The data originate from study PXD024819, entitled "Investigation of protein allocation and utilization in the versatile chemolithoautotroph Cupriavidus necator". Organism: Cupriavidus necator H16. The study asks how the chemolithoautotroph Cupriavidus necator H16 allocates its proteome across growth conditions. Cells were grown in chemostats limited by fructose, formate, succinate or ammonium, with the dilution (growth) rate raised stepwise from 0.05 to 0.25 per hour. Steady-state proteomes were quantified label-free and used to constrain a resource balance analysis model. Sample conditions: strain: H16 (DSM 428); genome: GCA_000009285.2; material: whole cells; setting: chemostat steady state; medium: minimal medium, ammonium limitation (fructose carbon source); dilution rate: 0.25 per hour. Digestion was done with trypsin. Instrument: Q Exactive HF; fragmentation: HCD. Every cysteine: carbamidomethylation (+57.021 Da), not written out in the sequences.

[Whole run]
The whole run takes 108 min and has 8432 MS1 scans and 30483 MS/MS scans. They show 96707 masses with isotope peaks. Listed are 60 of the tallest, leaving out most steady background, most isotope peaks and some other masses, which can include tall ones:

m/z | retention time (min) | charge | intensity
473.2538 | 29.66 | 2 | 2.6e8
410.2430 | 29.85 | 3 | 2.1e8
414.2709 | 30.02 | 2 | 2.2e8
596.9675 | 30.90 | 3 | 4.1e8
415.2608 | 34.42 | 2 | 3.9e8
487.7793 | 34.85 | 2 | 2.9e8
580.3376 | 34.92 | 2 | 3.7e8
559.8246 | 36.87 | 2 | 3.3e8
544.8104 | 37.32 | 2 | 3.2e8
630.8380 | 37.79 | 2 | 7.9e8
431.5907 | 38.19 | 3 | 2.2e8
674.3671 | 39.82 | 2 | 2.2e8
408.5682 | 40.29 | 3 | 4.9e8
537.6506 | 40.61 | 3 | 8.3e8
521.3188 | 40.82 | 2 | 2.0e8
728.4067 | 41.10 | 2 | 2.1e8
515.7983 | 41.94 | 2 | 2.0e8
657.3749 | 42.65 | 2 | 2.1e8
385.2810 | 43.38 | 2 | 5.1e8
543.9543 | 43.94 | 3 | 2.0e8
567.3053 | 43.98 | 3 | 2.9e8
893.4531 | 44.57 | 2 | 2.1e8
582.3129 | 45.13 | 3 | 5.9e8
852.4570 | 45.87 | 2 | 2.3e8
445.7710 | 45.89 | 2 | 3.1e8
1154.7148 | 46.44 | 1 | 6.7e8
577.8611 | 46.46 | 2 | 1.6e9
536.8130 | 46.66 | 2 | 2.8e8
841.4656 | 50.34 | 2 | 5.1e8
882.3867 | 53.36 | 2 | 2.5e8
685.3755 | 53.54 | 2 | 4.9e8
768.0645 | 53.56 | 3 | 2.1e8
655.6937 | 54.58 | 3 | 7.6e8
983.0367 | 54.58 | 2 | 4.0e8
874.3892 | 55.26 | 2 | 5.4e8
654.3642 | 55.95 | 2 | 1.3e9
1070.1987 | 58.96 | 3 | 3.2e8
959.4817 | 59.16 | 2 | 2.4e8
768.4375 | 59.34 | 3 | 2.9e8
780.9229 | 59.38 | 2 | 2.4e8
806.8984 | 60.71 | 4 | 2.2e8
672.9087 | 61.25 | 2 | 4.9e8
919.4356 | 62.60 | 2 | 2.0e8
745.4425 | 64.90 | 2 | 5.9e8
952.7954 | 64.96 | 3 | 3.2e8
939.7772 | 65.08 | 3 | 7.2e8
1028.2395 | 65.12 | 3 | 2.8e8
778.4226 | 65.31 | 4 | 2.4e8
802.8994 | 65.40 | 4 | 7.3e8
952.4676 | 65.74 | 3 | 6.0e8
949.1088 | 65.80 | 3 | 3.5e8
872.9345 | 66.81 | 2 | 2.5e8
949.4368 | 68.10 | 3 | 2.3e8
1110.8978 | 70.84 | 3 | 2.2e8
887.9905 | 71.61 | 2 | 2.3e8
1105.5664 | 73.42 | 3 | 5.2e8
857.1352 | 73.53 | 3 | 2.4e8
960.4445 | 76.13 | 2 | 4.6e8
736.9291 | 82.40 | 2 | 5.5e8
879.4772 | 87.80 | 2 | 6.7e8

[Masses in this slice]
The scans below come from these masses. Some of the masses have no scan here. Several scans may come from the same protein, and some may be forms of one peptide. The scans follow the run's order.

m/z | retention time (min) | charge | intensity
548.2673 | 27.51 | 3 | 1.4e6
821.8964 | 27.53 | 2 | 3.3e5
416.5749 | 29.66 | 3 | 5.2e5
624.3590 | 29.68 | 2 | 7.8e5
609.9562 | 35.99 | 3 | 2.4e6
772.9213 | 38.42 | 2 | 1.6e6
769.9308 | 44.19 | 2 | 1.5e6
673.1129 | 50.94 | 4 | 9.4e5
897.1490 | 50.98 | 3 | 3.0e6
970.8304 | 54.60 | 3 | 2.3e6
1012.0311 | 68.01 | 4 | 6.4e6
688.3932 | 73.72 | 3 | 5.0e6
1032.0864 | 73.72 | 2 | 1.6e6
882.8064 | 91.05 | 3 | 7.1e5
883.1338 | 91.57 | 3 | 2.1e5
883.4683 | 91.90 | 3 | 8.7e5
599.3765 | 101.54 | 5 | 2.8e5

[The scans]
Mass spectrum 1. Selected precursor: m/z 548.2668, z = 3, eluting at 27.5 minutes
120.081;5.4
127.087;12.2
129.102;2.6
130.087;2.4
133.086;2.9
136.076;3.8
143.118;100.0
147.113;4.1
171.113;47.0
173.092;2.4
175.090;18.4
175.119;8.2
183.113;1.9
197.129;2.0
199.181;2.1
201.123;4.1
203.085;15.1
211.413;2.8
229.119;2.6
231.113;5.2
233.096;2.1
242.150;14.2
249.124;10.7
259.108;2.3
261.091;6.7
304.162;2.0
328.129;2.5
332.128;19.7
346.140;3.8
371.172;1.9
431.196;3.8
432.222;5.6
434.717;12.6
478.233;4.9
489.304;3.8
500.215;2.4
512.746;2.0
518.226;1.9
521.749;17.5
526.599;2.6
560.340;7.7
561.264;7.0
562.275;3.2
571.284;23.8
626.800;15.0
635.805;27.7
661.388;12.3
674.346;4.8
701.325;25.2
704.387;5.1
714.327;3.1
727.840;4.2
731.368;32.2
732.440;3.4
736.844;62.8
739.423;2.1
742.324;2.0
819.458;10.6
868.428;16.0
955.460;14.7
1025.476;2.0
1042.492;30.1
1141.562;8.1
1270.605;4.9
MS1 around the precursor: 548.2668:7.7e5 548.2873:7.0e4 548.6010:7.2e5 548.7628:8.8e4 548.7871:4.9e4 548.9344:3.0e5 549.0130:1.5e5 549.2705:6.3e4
Best match: AVAMEVSSHGLEQER [0.99]
Interpreted peaks:
m/z 143.118: a2
m/z 736.844: y13^2
m/z 171.113: b2
m/z 731.368: y6
m/z 1042.492: y9
m/z 635.805: y11^2
m/z 701.325: y12^2
m/z 571.284: y10^2
m/z 332.128: internal AME
m/z 175.090: internal AM-CO
m/z 521.749: y9^2
m/z 868.428: y7
m/z 203.085: internal AM
m/z 626.800: y11-H2O^2
m/z 955.460: y8
m/z 242.150: b3
m/z 434.717: y7^2
m/z 175.119: y1
m/z 1141.562: y10
m/z 561.264: y4
m/z 261.091: internal ME
m/z 432.222: y3
m/z 478.233: y8^2
m/z 1270.605: y11
m/z 674.346: y5
m/z 727.840: y13-H2O^2
m/z 201.123: internal EV-CO
m/z 431.196: internal VAME
m/z 562.275: y10-H2O^2
m/z 229.119: internal EV
m/z 233.096: internal ME-CO
m/z 512.746: y9-H2O^2
m/z 304.162: y2
Probable second peptide in the scan: EFSATAAATVK (2+, m/z 548.29): y1 147.113, y5 489.304, y6 560.340, y7 661.388, y9 819.458

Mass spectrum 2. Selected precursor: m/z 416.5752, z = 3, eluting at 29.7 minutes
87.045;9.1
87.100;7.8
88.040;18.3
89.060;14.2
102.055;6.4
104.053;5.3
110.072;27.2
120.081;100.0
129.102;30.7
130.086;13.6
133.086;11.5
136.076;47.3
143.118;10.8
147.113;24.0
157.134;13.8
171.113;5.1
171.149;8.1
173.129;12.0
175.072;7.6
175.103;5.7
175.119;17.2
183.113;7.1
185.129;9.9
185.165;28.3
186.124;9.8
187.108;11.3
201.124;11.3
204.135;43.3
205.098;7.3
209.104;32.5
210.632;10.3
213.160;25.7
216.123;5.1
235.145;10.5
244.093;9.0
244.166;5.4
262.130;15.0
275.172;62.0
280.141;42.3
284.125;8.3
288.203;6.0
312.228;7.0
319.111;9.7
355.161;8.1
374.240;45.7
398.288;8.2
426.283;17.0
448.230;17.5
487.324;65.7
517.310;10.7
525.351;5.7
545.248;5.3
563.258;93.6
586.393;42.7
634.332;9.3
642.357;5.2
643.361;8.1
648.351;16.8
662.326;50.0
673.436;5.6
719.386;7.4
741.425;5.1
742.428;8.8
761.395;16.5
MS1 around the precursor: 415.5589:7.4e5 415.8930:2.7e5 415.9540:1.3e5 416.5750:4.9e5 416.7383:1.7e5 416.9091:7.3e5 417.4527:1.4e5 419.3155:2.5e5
Best match: HAAPADVVLVAGK [0.99]
Interpreted peaks:
m/z 563.258: b6
m/z 487.324: y5
m/z 275.172: y3
m/z 662.326: b7
m/z 374.240: y4
m/z 204.135: y2
m/z 586.393: y6
m/z 280.141: b3
m/z 209.104: b2
m/z 129.102: y1-H2O
m/z 185.165: internal VL-CO
m/z 110.072: immonium H
m/z 213.160: internal VL
m/z 147.113: y1
m/z 88.040: immonium D
m/z 448.230: b5
m/z 761.395: b8
m/z 262.130: b3-H2O
m/z 130.086: y1-NH3
m/z 187.108: y2-NH3
m/z 143.118: internal VA-CO
m/z 186.124: y2-H2O
m/z 634.332: a7
m/z 284.125: internal PAD
m/z 355.161: internal APAD
m/z 312.228: internal VVL
m/z 244.166: y5^2
m/z 545.248: b6-H2O
m/z 171.113: internal VA

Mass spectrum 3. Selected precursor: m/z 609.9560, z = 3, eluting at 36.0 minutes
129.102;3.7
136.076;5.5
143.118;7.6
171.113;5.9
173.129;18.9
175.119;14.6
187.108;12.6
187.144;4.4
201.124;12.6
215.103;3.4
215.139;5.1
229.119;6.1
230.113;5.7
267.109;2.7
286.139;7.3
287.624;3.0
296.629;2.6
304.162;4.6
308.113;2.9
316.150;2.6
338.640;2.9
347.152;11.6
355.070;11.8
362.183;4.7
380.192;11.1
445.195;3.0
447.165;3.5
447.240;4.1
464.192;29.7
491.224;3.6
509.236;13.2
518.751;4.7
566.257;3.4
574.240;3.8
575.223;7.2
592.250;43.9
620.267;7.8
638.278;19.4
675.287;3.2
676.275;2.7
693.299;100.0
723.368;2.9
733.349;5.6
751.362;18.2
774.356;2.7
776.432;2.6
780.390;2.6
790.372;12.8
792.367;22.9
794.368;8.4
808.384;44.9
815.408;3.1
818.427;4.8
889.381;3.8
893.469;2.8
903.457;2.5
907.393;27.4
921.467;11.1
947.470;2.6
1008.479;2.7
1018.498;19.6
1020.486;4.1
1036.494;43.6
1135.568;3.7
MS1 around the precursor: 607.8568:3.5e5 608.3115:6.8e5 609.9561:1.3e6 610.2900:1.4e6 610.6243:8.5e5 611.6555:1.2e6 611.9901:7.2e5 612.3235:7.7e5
Best match: ELHEELGLDVTQCER [0.99]
Interpreted peaks:
m/z 693.299: y5
m/z 808.384: b7
m/z 592.250: y4
m/z 1036.494: b9
m/z 464.192: y3
m/z 907.393: y7
m/z 792.367: y6
m/z 638.278: b5
m/z 173.129: internal VT-CO
m/z 751.362: b6
m/z 175.119: y1
m/z 509.236: b4
m/z 790.372: b7-H2O
m/z 201.124: internal VT
m/z 187.108: internal DV-CO
m/z 347.152: y5^2
m/z 921.467: b8
m/z 380.192: b3
m/z 620.267: b5-H2O
m/z 143.118: internal LG-CO
m/z 286.139: internal GLD
m/z 575.223: y4-NH3
m/z 229.119: internal LD
m/z 171.113: internal LG
m/z 230.113: internal TQ
m/z 733.349: b6-H2O
m/z 215.139: a2
m/z 362.183: b3-H2O
m/z 518.751: b9^2
m/z 304.162: y2
m/z 1020.486: y8
m/z 889.381: y7-H2O
m/z 574.240: y4-H2O
m/z 1135.568: b10
m/z 491.224: b4-H2O
m/z 447.165: y3-NH3
m/z 215.103: internal DV
m/z 675.287: y5-H2O
m/z 287.624: y4-H2O^2
m/z 445.195: y7-H2O^2
m/z 723.368: a6
m/z 338.640: y5-NH3^2
m/z 893.469: a8
m/z 676.275: y5-NH3
m/z 774.356: y6-H2O
m/z 267.109: internal HE
m/z 780.390: a7
m/z 296.629: y4^2
m/z 316.150: internal DVT
m/z 903.457: b8-H2O

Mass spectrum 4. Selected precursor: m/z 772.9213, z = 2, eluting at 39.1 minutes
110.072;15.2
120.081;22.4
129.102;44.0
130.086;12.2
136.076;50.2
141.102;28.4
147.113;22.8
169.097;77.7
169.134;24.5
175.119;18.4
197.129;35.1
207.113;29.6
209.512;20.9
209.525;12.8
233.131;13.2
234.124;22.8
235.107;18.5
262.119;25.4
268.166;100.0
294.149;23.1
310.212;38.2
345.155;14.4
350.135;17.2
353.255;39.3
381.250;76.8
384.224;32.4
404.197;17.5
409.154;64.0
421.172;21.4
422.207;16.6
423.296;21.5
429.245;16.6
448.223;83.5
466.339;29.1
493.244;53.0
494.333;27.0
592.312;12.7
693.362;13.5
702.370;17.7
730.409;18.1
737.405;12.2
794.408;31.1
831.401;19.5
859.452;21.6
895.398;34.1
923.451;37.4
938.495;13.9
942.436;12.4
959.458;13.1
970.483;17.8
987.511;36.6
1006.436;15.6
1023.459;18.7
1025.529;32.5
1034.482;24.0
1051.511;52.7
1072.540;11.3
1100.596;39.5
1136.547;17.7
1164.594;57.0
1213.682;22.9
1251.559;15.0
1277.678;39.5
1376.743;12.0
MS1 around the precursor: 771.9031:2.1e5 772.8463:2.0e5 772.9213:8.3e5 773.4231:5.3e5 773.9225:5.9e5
Best match: no confident match

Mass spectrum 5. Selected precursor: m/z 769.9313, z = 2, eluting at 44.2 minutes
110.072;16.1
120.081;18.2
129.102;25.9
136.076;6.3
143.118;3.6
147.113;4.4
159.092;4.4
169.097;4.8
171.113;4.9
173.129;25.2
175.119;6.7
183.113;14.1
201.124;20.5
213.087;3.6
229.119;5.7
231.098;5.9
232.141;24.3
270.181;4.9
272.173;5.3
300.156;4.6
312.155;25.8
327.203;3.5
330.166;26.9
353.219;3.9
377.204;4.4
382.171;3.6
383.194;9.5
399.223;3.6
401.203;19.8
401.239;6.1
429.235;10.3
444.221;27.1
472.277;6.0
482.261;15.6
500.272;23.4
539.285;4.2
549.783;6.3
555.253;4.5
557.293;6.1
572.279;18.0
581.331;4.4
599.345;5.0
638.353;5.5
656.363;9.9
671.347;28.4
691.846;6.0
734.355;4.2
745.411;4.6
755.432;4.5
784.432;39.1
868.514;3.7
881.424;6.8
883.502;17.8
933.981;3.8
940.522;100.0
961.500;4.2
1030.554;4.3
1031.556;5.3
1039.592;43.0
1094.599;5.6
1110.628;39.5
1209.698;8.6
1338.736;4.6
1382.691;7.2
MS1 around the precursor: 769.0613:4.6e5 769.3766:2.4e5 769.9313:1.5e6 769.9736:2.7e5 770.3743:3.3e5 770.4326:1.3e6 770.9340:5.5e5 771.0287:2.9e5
Best match: VTEVAVGVLVQPDGR [0.50]; or VTEVAVGVIVQPDGR [0.50]
The I/L forms fit the peaks equally well.
Interpreted peaks (top candidate):
m/z 940.522: y9
m/z 1039.592: y10
m/z 1110.628: y11
m/z 784.432: y7
m/z 671.347: y6
m/z 444.221: y4
m/z 330.166: b3
m/z 312.155: b3-H2O
m/z 173.129: a2
m/z 232.141: y2
m/z 500.272: b5
m/z 201.124: b2
m/z 401.203: internal TEVA
m/z 572.279: y5
m/z 883.502: y8
m/z 482.261: b5-H2O
m/z 183.113: b2-H2O
m/z 429.235: b4
m/z 656.363: b7
m/z 1209.698: y12
m/z 175.119: y1
m/z 401.239: a4
m/z 472.277: a5
m/z 231.098: internal TE
m/z 229.119: internal EV
m/z 638.353: b7-H2O
m/z 599.345: b6
m/z 270.181: internal VAV
m/z 171.113: internal VA
m/z 1338.736: y13
m/z 300.156: internal EVA
m/z 755.432: b8
m/z 555.253: y5-NH3
m/z 581.331: b6-H2O
m/z 868.514: b9
m/z 213.087: internal PD
m/z 143.118: internal VA-CO
m/z 399.223: internal EVAV
m/z 327.203: internal VAVG

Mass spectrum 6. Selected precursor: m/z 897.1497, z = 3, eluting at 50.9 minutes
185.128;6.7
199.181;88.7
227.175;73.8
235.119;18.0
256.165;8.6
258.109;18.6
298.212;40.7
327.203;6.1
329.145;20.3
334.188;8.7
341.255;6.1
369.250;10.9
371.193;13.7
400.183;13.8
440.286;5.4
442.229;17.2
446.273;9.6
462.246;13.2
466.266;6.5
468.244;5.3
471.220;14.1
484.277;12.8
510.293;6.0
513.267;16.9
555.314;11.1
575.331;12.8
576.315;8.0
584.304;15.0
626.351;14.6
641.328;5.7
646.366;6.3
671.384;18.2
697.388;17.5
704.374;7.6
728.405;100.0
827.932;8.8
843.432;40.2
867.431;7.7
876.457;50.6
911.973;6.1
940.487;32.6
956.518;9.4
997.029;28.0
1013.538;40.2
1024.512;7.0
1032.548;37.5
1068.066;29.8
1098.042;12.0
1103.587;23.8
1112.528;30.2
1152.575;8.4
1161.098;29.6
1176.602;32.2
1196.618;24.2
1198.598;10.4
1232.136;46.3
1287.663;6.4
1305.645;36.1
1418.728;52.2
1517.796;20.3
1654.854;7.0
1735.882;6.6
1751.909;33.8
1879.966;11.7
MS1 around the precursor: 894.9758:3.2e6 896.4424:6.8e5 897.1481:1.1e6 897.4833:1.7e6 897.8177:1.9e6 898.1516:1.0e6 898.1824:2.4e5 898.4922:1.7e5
Best match: LLAADAAAIGAPHVIEYGIDGPGAATVR [0.99]
Interpreted peaks:
m/z 728.405: y8
m/z 199.181: a2
m/z 227.175: b2
m/z 1418.728: y14
m/z 876.457: y17^2
m/z 1232.136: y26^2
m/z 298.212: b3
m/z 843.432: y9
m/z 1013.538: y11
m/z 1032.548: y21^2
m/z 1305.645: y13
m/z 1751.909: y17
m/z 940.487: y19^2
m/z 1176.602: y12
m/z 1068.066: y22^2
m/z 1161.098: y24^2
m/z 997.029: y20^2
m/z 1196.618: y25^2
m/z 1103.587: y23^2
m/z 329.145: internal AADA
m/z 1517.796: y15
m/z 258.109: internal AAD
m/z 671.384: y7
m/z 235.119: internal PH
m/z 697.388: b8
m/z 626.351: b7
m/z 371.193: internal LAAD
m/z 484.277: b5
m/z 1879.966: y19
m/z 555.314: b6
m/z 369.250: b4
m/z 446.273: y4
m/z 956.518: y10
m/z 827.932: y16^2
m/z 334.188: internal PHV
m/z 256.165: internal LAA
m/z 1152.575: y24-NH3^2
m/z 576.315: internal PHVIE
m/z 1654.854: y16
m/z 185.128: internal LA
m/z 466.266: b5-H2O
m/z 911.973: y18^2
m/z 341.255: a4
m/z 327.203: internal AAAI

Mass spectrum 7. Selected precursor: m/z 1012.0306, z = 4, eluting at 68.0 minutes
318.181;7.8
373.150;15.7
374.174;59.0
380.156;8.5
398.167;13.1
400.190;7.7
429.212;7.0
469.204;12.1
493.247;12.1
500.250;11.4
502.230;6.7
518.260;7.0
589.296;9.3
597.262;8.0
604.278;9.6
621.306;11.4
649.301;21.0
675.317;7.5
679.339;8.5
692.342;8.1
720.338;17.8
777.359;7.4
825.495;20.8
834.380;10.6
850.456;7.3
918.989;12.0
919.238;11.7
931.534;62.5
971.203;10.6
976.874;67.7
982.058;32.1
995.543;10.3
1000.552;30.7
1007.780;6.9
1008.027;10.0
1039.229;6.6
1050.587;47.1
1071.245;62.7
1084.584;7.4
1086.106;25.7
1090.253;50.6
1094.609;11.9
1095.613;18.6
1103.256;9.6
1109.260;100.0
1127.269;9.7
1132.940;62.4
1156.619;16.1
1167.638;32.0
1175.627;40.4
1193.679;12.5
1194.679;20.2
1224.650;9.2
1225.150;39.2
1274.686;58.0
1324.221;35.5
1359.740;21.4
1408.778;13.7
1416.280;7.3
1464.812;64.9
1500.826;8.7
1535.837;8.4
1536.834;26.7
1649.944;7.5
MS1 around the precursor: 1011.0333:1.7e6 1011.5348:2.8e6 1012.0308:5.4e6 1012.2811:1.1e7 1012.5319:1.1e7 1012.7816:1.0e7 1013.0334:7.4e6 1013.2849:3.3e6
Best match: MELFGAAGGPDAPLAVVDYAHTPDALAQTLAALRPVAQAR [0.99]
Interpreted peaks:
m/z 1109.260: y33^3
m/z 976.874: y28^3
m/z 1464.812: y28^2
m/z 1071.245: y31^3
m/z 931.534: y18^2
m/z 1132.940: y34^3
m/z 374.174: b3
m/z 1274.686: y24^2
m/z 1090.253: y32^3
m/z 1050.587: y20^2
m/z 1175.627: y36^3
m/z 1225.150: y23^2
m/z 1324.221: y25^2
m/z 982.058: y19^2
m/z 1167.638: y22^2
m/z 1000.552: y29^3
m/z 1086.106: y21^2
m/z 1359.740: y26^2
m/z 649.301: b6
m/z 825.495: y16^2
m/z 720.338: b7
m/z 1156.619: y35^3
m/z 621.306: a6
m/z 834.380: b9
m/z 1008.027: precursor-NH3^4 M+1
m/z 692.342: a7
m/z 318.181: internal LFG
m/z 777.359: b8
m/z 1416.280: y27^2
m/z 1007.780: precursor-NH3^4
Probable second peptide in the scan: WGEIGADVVVESTGIFLTK (2+, m/z 1011.03): b3 373.150, y9 995.543, y10 1094.609, y11 1193.679, y15 1535.837

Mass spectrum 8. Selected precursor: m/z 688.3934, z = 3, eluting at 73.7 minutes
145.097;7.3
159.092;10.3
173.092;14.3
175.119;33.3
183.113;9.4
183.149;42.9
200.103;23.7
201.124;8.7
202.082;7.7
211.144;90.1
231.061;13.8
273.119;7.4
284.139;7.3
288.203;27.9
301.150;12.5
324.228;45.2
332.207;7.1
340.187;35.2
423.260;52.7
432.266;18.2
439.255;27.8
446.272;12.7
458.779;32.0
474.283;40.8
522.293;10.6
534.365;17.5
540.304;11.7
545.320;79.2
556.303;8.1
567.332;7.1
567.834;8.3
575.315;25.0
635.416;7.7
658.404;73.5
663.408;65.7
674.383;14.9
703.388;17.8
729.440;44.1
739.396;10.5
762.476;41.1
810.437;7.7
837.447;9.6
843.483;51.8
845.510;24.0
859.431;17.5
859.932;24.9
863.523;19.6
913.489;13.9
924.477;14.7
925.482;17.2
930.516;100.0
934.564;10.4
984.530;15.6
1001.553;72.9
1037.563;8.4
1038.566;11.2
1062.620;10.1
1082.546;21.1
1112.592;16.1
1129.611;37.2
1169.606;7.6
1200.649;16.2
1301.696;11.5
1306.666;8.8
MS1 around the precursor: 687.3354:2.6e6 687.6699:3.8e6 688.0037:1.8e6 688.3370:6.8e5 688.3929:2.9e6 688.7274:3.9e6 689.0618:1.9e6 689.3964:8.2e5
Best match: PLLPLEVTAQASNALAWLR [0.99]
Interpreted peaks:
m/z 930.516: y8
m/z 211.144: b2
m/z 545.320: y4
m/z 658.404: y5
m/z 1001.553: y9
m/z 663.408: b6
m/z 843.483: y7
m/z 324.228: b3
m/z 729.440: y6
m/z 183.149: a2
m/z 762.476: b7
m/z 474.283: y3
m/z 1129.611: y10
m/z 340.187: internal PLE
m/z 175.119: y1
m/z 288.203: y2
m/z 439.255: internal PLEV
m/z 845.510: b8-H2O
m/z 200.103: internal AQ
m/z 863.523: b8
m/z 534.365: b5
m/z 1200.649: y11
m/z 1112.592: y10-NH3
m/z 984.530: y9-NH3
m/z 173.092: internal TA
m/z 913.489: y8-NH3
m/z 301.150: internal TAQ
m/z 540.304: internal PLEVT
m/z 1301.696: y12
m/z 934.564: b9
m/z 159.092: immonium W
m/z 1062.620: b10
m/z 183.113: internal VT-H2O
m/z 201.124: internal VT
m/z 556.303: y10-H2O^2
m/z 635.416: a6
m/z 202.082: internal SN
m/z 273.119: internal ASN
m/z 145.097: internal TA-CO

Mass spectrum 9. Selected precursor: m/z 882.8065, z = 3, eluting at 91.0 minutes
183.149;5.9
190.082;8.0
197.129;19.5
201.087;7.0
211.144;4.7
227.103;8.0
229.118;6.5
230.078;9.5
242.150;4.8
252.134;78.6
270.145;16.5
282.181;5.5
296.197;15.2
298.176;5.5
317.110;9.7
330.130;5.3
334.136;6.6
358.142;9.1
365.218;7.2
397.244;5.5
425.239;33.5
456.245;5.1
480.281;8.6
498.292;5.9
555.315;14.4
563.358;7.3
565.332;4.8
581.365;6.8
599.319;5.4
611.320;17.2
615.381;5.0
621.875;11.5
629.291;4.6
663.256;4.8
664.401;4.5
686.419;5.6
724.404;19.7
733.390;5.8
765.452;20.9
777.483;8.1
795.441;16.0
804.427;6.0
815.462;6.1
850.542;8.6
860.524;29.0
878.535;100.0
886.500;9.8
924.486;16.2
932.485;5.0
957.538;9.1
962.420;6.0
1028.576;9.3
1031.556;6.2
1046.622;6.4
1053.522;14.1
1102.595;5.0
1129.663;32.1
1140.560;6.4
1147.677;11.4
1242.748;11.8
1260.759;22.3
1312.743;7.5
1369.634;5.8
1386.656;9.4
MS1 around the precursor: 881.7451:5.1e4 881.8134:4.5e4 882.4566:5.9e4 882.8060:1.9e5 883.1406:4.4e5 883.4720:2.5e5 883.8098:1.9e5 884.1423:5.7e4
Best match: TPVTVGPLLPATIPVVEWLAEESGNG [0.90]
Interpreted peaks:
m/z 878.535: b9
m/z 252.134: internal PAT-H2O
m/z 425.239: internal PVVE
m/z 1129.663: b12-H2O
m/z 860.524: b9-H2O
m/z 1260.759: b13
m/z 765.452: b8
m/z 724.404: internal PVVEWL
m/z 197.129: internal PV
m/z 611.320: internal PVVEW
m/z 270.145: internal PAT
m/z 296.197: internal PVV
m/z 555.315: b6
m/z 1242.748: b13-H2O
m/z 1147.677: b12
m/z 317.110: y4-NH3
m/z 230.078: y3-NH3
m/z 1386.656: y13
m/z 480.281: b5-H2O
m/z 850.542: a9
m/z 190.082: y2
m/z 201.087: internal AE
m/z 334.136: y4
m/z 229.118: internal VE
m/z 1046.622: b11
m/z 962.420: y9
m/z 498.292: b5
m/z 183.149: internal PL-CO
m/z 1369.634: y13-NH3
m/z 298.176: b3
m/z 397.244: internal PVTV
m/z 282.181: internal LPA
m/z 330.130: internal AEE
m/z 663.256: y7
m/z 211.144: internal PL

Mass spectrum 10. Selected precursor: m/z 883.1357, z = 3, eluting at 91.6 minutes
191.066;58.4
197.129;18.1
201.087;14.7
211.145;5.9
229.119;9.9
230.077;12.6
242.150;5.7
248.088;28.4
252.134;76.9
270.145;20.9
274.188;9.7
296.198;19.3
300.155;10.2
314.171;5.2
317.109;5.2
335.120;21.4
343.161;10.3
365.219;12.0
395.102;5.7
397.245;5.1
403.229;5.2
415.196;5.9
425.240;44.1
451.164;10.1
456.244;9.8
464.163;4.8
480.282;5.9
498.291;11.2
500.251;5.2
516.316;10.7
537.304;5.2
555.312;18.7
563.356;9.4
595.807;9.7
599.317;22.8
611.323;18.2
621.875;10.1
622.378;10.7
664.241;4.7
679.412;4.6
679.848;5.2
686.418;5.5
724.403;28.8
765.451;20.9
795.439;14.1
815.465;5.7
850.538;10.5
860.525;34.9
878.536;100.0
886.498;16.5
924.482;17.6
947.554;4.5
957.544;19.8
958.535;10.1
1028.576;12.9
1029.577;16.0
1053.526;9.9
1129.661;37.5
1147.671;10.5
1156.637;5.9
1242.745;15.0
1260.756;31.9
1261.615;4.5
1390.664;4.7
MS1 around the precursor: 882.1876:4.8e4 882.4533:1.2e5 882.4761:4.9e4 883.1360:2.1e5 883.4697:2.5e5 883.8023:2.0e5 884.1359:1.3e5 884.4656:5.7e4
Relative to scan 9, the neutral mass is about 0.99 Da heavier. Recurring here: scan 9's b5, b6, b8, b9, b12 and b13. Shifted by that mass: that scan's y2 to 191.066, y4 to 335.120, y7 to 664.241.
Best match: TPVTVGPLLPATIPVVEWLAEESGN[Deamidated]G [0.85]
Interpreted peaks:
m/z 878.536: b9
m/z 252.134: internal PAT-H2O
m/z 191.066: y2
m/z 425.240: internal PVVE
m/z 1129.661: b12-H2O
m/z 860.525: b9-H2O
m/z 1260.756: b13
m/z 724.403: internal PVVEWL
m/z 248.088: y3
m/z 335.120: y4
m/z 270.145: internal PAT
m/z 765.451: b8
m/z 296.198: internal PVV
m/z 555.312: b6
m/z 611.323: internal PVVEW
m/z 197.129: internal PV
m/z 1242.745: b13-H2O
m/z 201.087: internal AE
m/z 230.077: y3-H2O
m/z 498.291: b5
m/z 1147.671: b12
m/z 850.538: a9
m/z 229.119: internal VE
m/z 211.145: internal PL
m/z 415.196: internal VEW
m/z 480.282: b5-H2O
m/z 317.109: y4-H2O
m/z 537.304: b6-H2O
m/z 500.251: internal EWLA
m/z 314.171: internal LAE
m/z 397.245: internal PVTV
m/z 464.163: y5
m/z 664.241: y7

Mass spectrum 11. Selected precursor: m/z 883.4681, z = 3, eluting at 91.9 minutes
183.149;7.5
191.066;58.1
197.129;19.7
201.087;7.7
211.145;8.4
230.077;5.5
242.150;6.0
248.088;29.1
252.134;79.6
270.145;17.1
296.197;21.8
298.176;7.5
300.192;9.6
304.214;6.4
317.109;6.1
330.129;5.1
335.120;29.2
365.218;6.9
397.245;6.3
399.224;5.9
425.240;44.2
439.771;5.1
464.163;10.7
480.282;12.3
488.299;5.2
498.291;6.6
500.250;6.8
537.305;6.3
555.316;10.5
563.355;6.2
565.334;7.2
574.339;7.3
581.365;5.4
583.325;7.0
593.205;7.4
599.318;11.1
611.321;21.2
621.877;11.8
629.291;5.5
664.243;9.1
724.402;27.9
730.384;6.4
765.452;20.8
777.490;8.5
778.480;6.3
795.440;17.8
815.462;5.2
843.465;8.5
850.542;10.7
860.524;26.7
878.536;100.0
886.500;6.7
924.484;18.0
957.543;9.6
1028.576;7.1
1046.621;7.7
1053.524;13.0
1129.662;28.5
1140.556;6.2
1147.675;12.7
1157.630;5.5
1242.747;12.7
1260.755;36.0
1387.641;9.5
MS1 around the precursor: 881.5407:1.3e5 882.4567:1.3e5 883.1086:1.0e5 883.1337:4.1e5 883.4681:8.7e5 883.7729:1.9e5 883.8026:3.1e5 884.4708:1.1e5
Best match: TPVTVGPLLPATIPVVEWLAEESGN[Deamidated]G picked at isotope +1 [0.90]
Interpreted peaks:
m/z 878.536: b9
m/z 252.134: internal PAT-H2O
m/z 191.066: y2
m/z 425.240: internal PVVE
m/z 1260.755: b13
m/z 335.120: y4
m/z 248.088: y3
m/z 1129.662: b12-H2O
m/z 724.402: internal PVVEWL
m/z 860.524: b9-H2O
m/z 296.197: internal PVV
m/z 611.321: internal PVVEW
m/z 765.452: b8
m/z 197.129: internal PV
m/z 270.145: internal PAT
m/z 1147.675: b12
m/z 1242.747: b13-H2O
m/z 480.282: b5-H2O
m/z 464.163: y5
m/z 850.542: a9
m/z 555.316: b6
m/z 300.192: internal VTV
m/z 1387.641: y13
m/z 664.243: y7
m/z 211.145: internal PL
m/z 201.087: internal AE
m/z 1046.621: b11
m/z 298.176: b3
m/z 183.149: internal PL-CO
m/z 593.205: y6
m/z 500.250: internal EWLA
m/z 498.291: b5
m/z 397.245: internal PVTV
m/z 537.305: b6-H2O
m/z 317.109: y4-H2O
m/z 399.224: b4
m/z 230.077: y3-H2O
m/z 330.129: internal AEE

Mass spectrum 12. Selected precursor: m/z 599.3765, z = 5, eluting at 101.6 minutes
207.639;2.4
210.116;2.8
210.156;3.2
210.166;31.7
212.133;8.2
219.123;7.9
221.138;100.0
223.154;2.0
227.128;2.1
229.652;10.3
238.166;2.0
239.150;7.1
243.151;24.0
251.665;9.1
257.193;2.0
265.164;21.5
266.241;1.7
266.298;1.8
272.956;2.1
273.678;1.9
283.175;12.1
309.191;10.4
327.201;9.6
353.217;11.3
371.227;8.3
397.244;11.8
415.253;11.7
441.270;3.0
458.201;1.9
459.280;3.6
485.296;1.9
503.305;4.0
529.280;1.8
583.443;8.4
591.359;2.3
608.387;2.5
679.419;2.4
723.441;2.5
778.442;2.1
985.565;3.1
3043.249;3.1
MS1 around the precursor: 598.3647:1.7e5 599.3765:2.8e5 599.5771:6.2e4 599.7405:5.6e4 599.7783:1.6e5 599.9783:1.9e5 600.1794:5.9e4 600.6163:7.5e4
Best match: not identified

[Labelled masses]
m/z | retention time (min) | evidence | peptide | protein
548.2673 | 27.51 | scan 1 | AVAMEVSSHGLEQER | murE
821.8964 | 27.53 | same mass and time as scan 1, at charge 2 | AVAMEVSSHGLEQER | murE
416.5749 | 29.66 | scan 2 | HAAPADVVLVAGK | murE
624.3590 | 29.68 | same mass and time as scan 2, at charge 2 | HAAPADVVLVAGK | murE
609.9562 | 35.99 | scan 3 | ELHEELGLDVTQCER | 8-oxo-dGTP diphosphatase (Q0K6N6)
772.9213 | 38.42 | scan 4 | unknown | -
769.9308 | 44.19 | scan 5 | VTEVAVGVLVQPDGR (I or L uncertain) | 8-oxo-dGTP diphosphatase (Q0K6N6)
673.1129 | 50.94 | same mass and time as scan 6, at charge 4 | LLAADAAAIGAPHVIEYGIDGPGAATVR | murE
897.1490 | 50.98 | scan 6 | LLAADAAAIGAPHVIEYGIDGPGAATVR | murE
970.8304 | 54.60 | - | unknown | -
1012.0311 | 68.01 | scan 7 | MELFGAAGGPDAPLAVVDYAHTPDALAQTLAALRPVAQAR | murE
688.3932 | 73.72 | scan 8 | PLLPLEVTAQASNALAWLR | murE
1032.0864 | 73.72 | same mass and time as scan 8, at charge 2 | PLLPLEVTAQASNALAWLR | murE
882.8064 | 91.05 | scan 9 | TPVTVGPLLPATIPVVEWLAEESGNG | 8-oxo-dGTP diphosphatase (Q0K6N6)
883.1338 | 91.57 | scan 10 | TPVTVGPLLPATIPVVEWLAEESGN[Deamidated]G | 8-oxo-dGTP diphosphatase (Q0K6N6)
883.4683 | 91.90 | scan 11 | TPVTVGPLLPATIPVVEWLAEESGN[Deamidated]G picked at isotope +1 | 8-oxo-dGTP diphosphatase (Q0K6N6)
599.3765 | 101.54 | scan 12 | unknown | -

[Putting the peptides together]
- Scans 1, 2, 6, 7 and 8: 5 peptides of UDP-N-acetylmuramoyl-L-alanyl-D-glutamate--2,6-diaminopimelate ligase (murE, Q0K6L9). These scans cover residues 5-23, 186-200, 256-283, 359-398 and 476-488 of its 520 residues.
- Scans 3, 5, 9, 10 and 11: 3 peptides of 8-oxo-dGTP diphosphatase (H16_A3261, Q0K6N6). These scans cover residues 19-33, 69-83 and 123-148 of its 148 residues.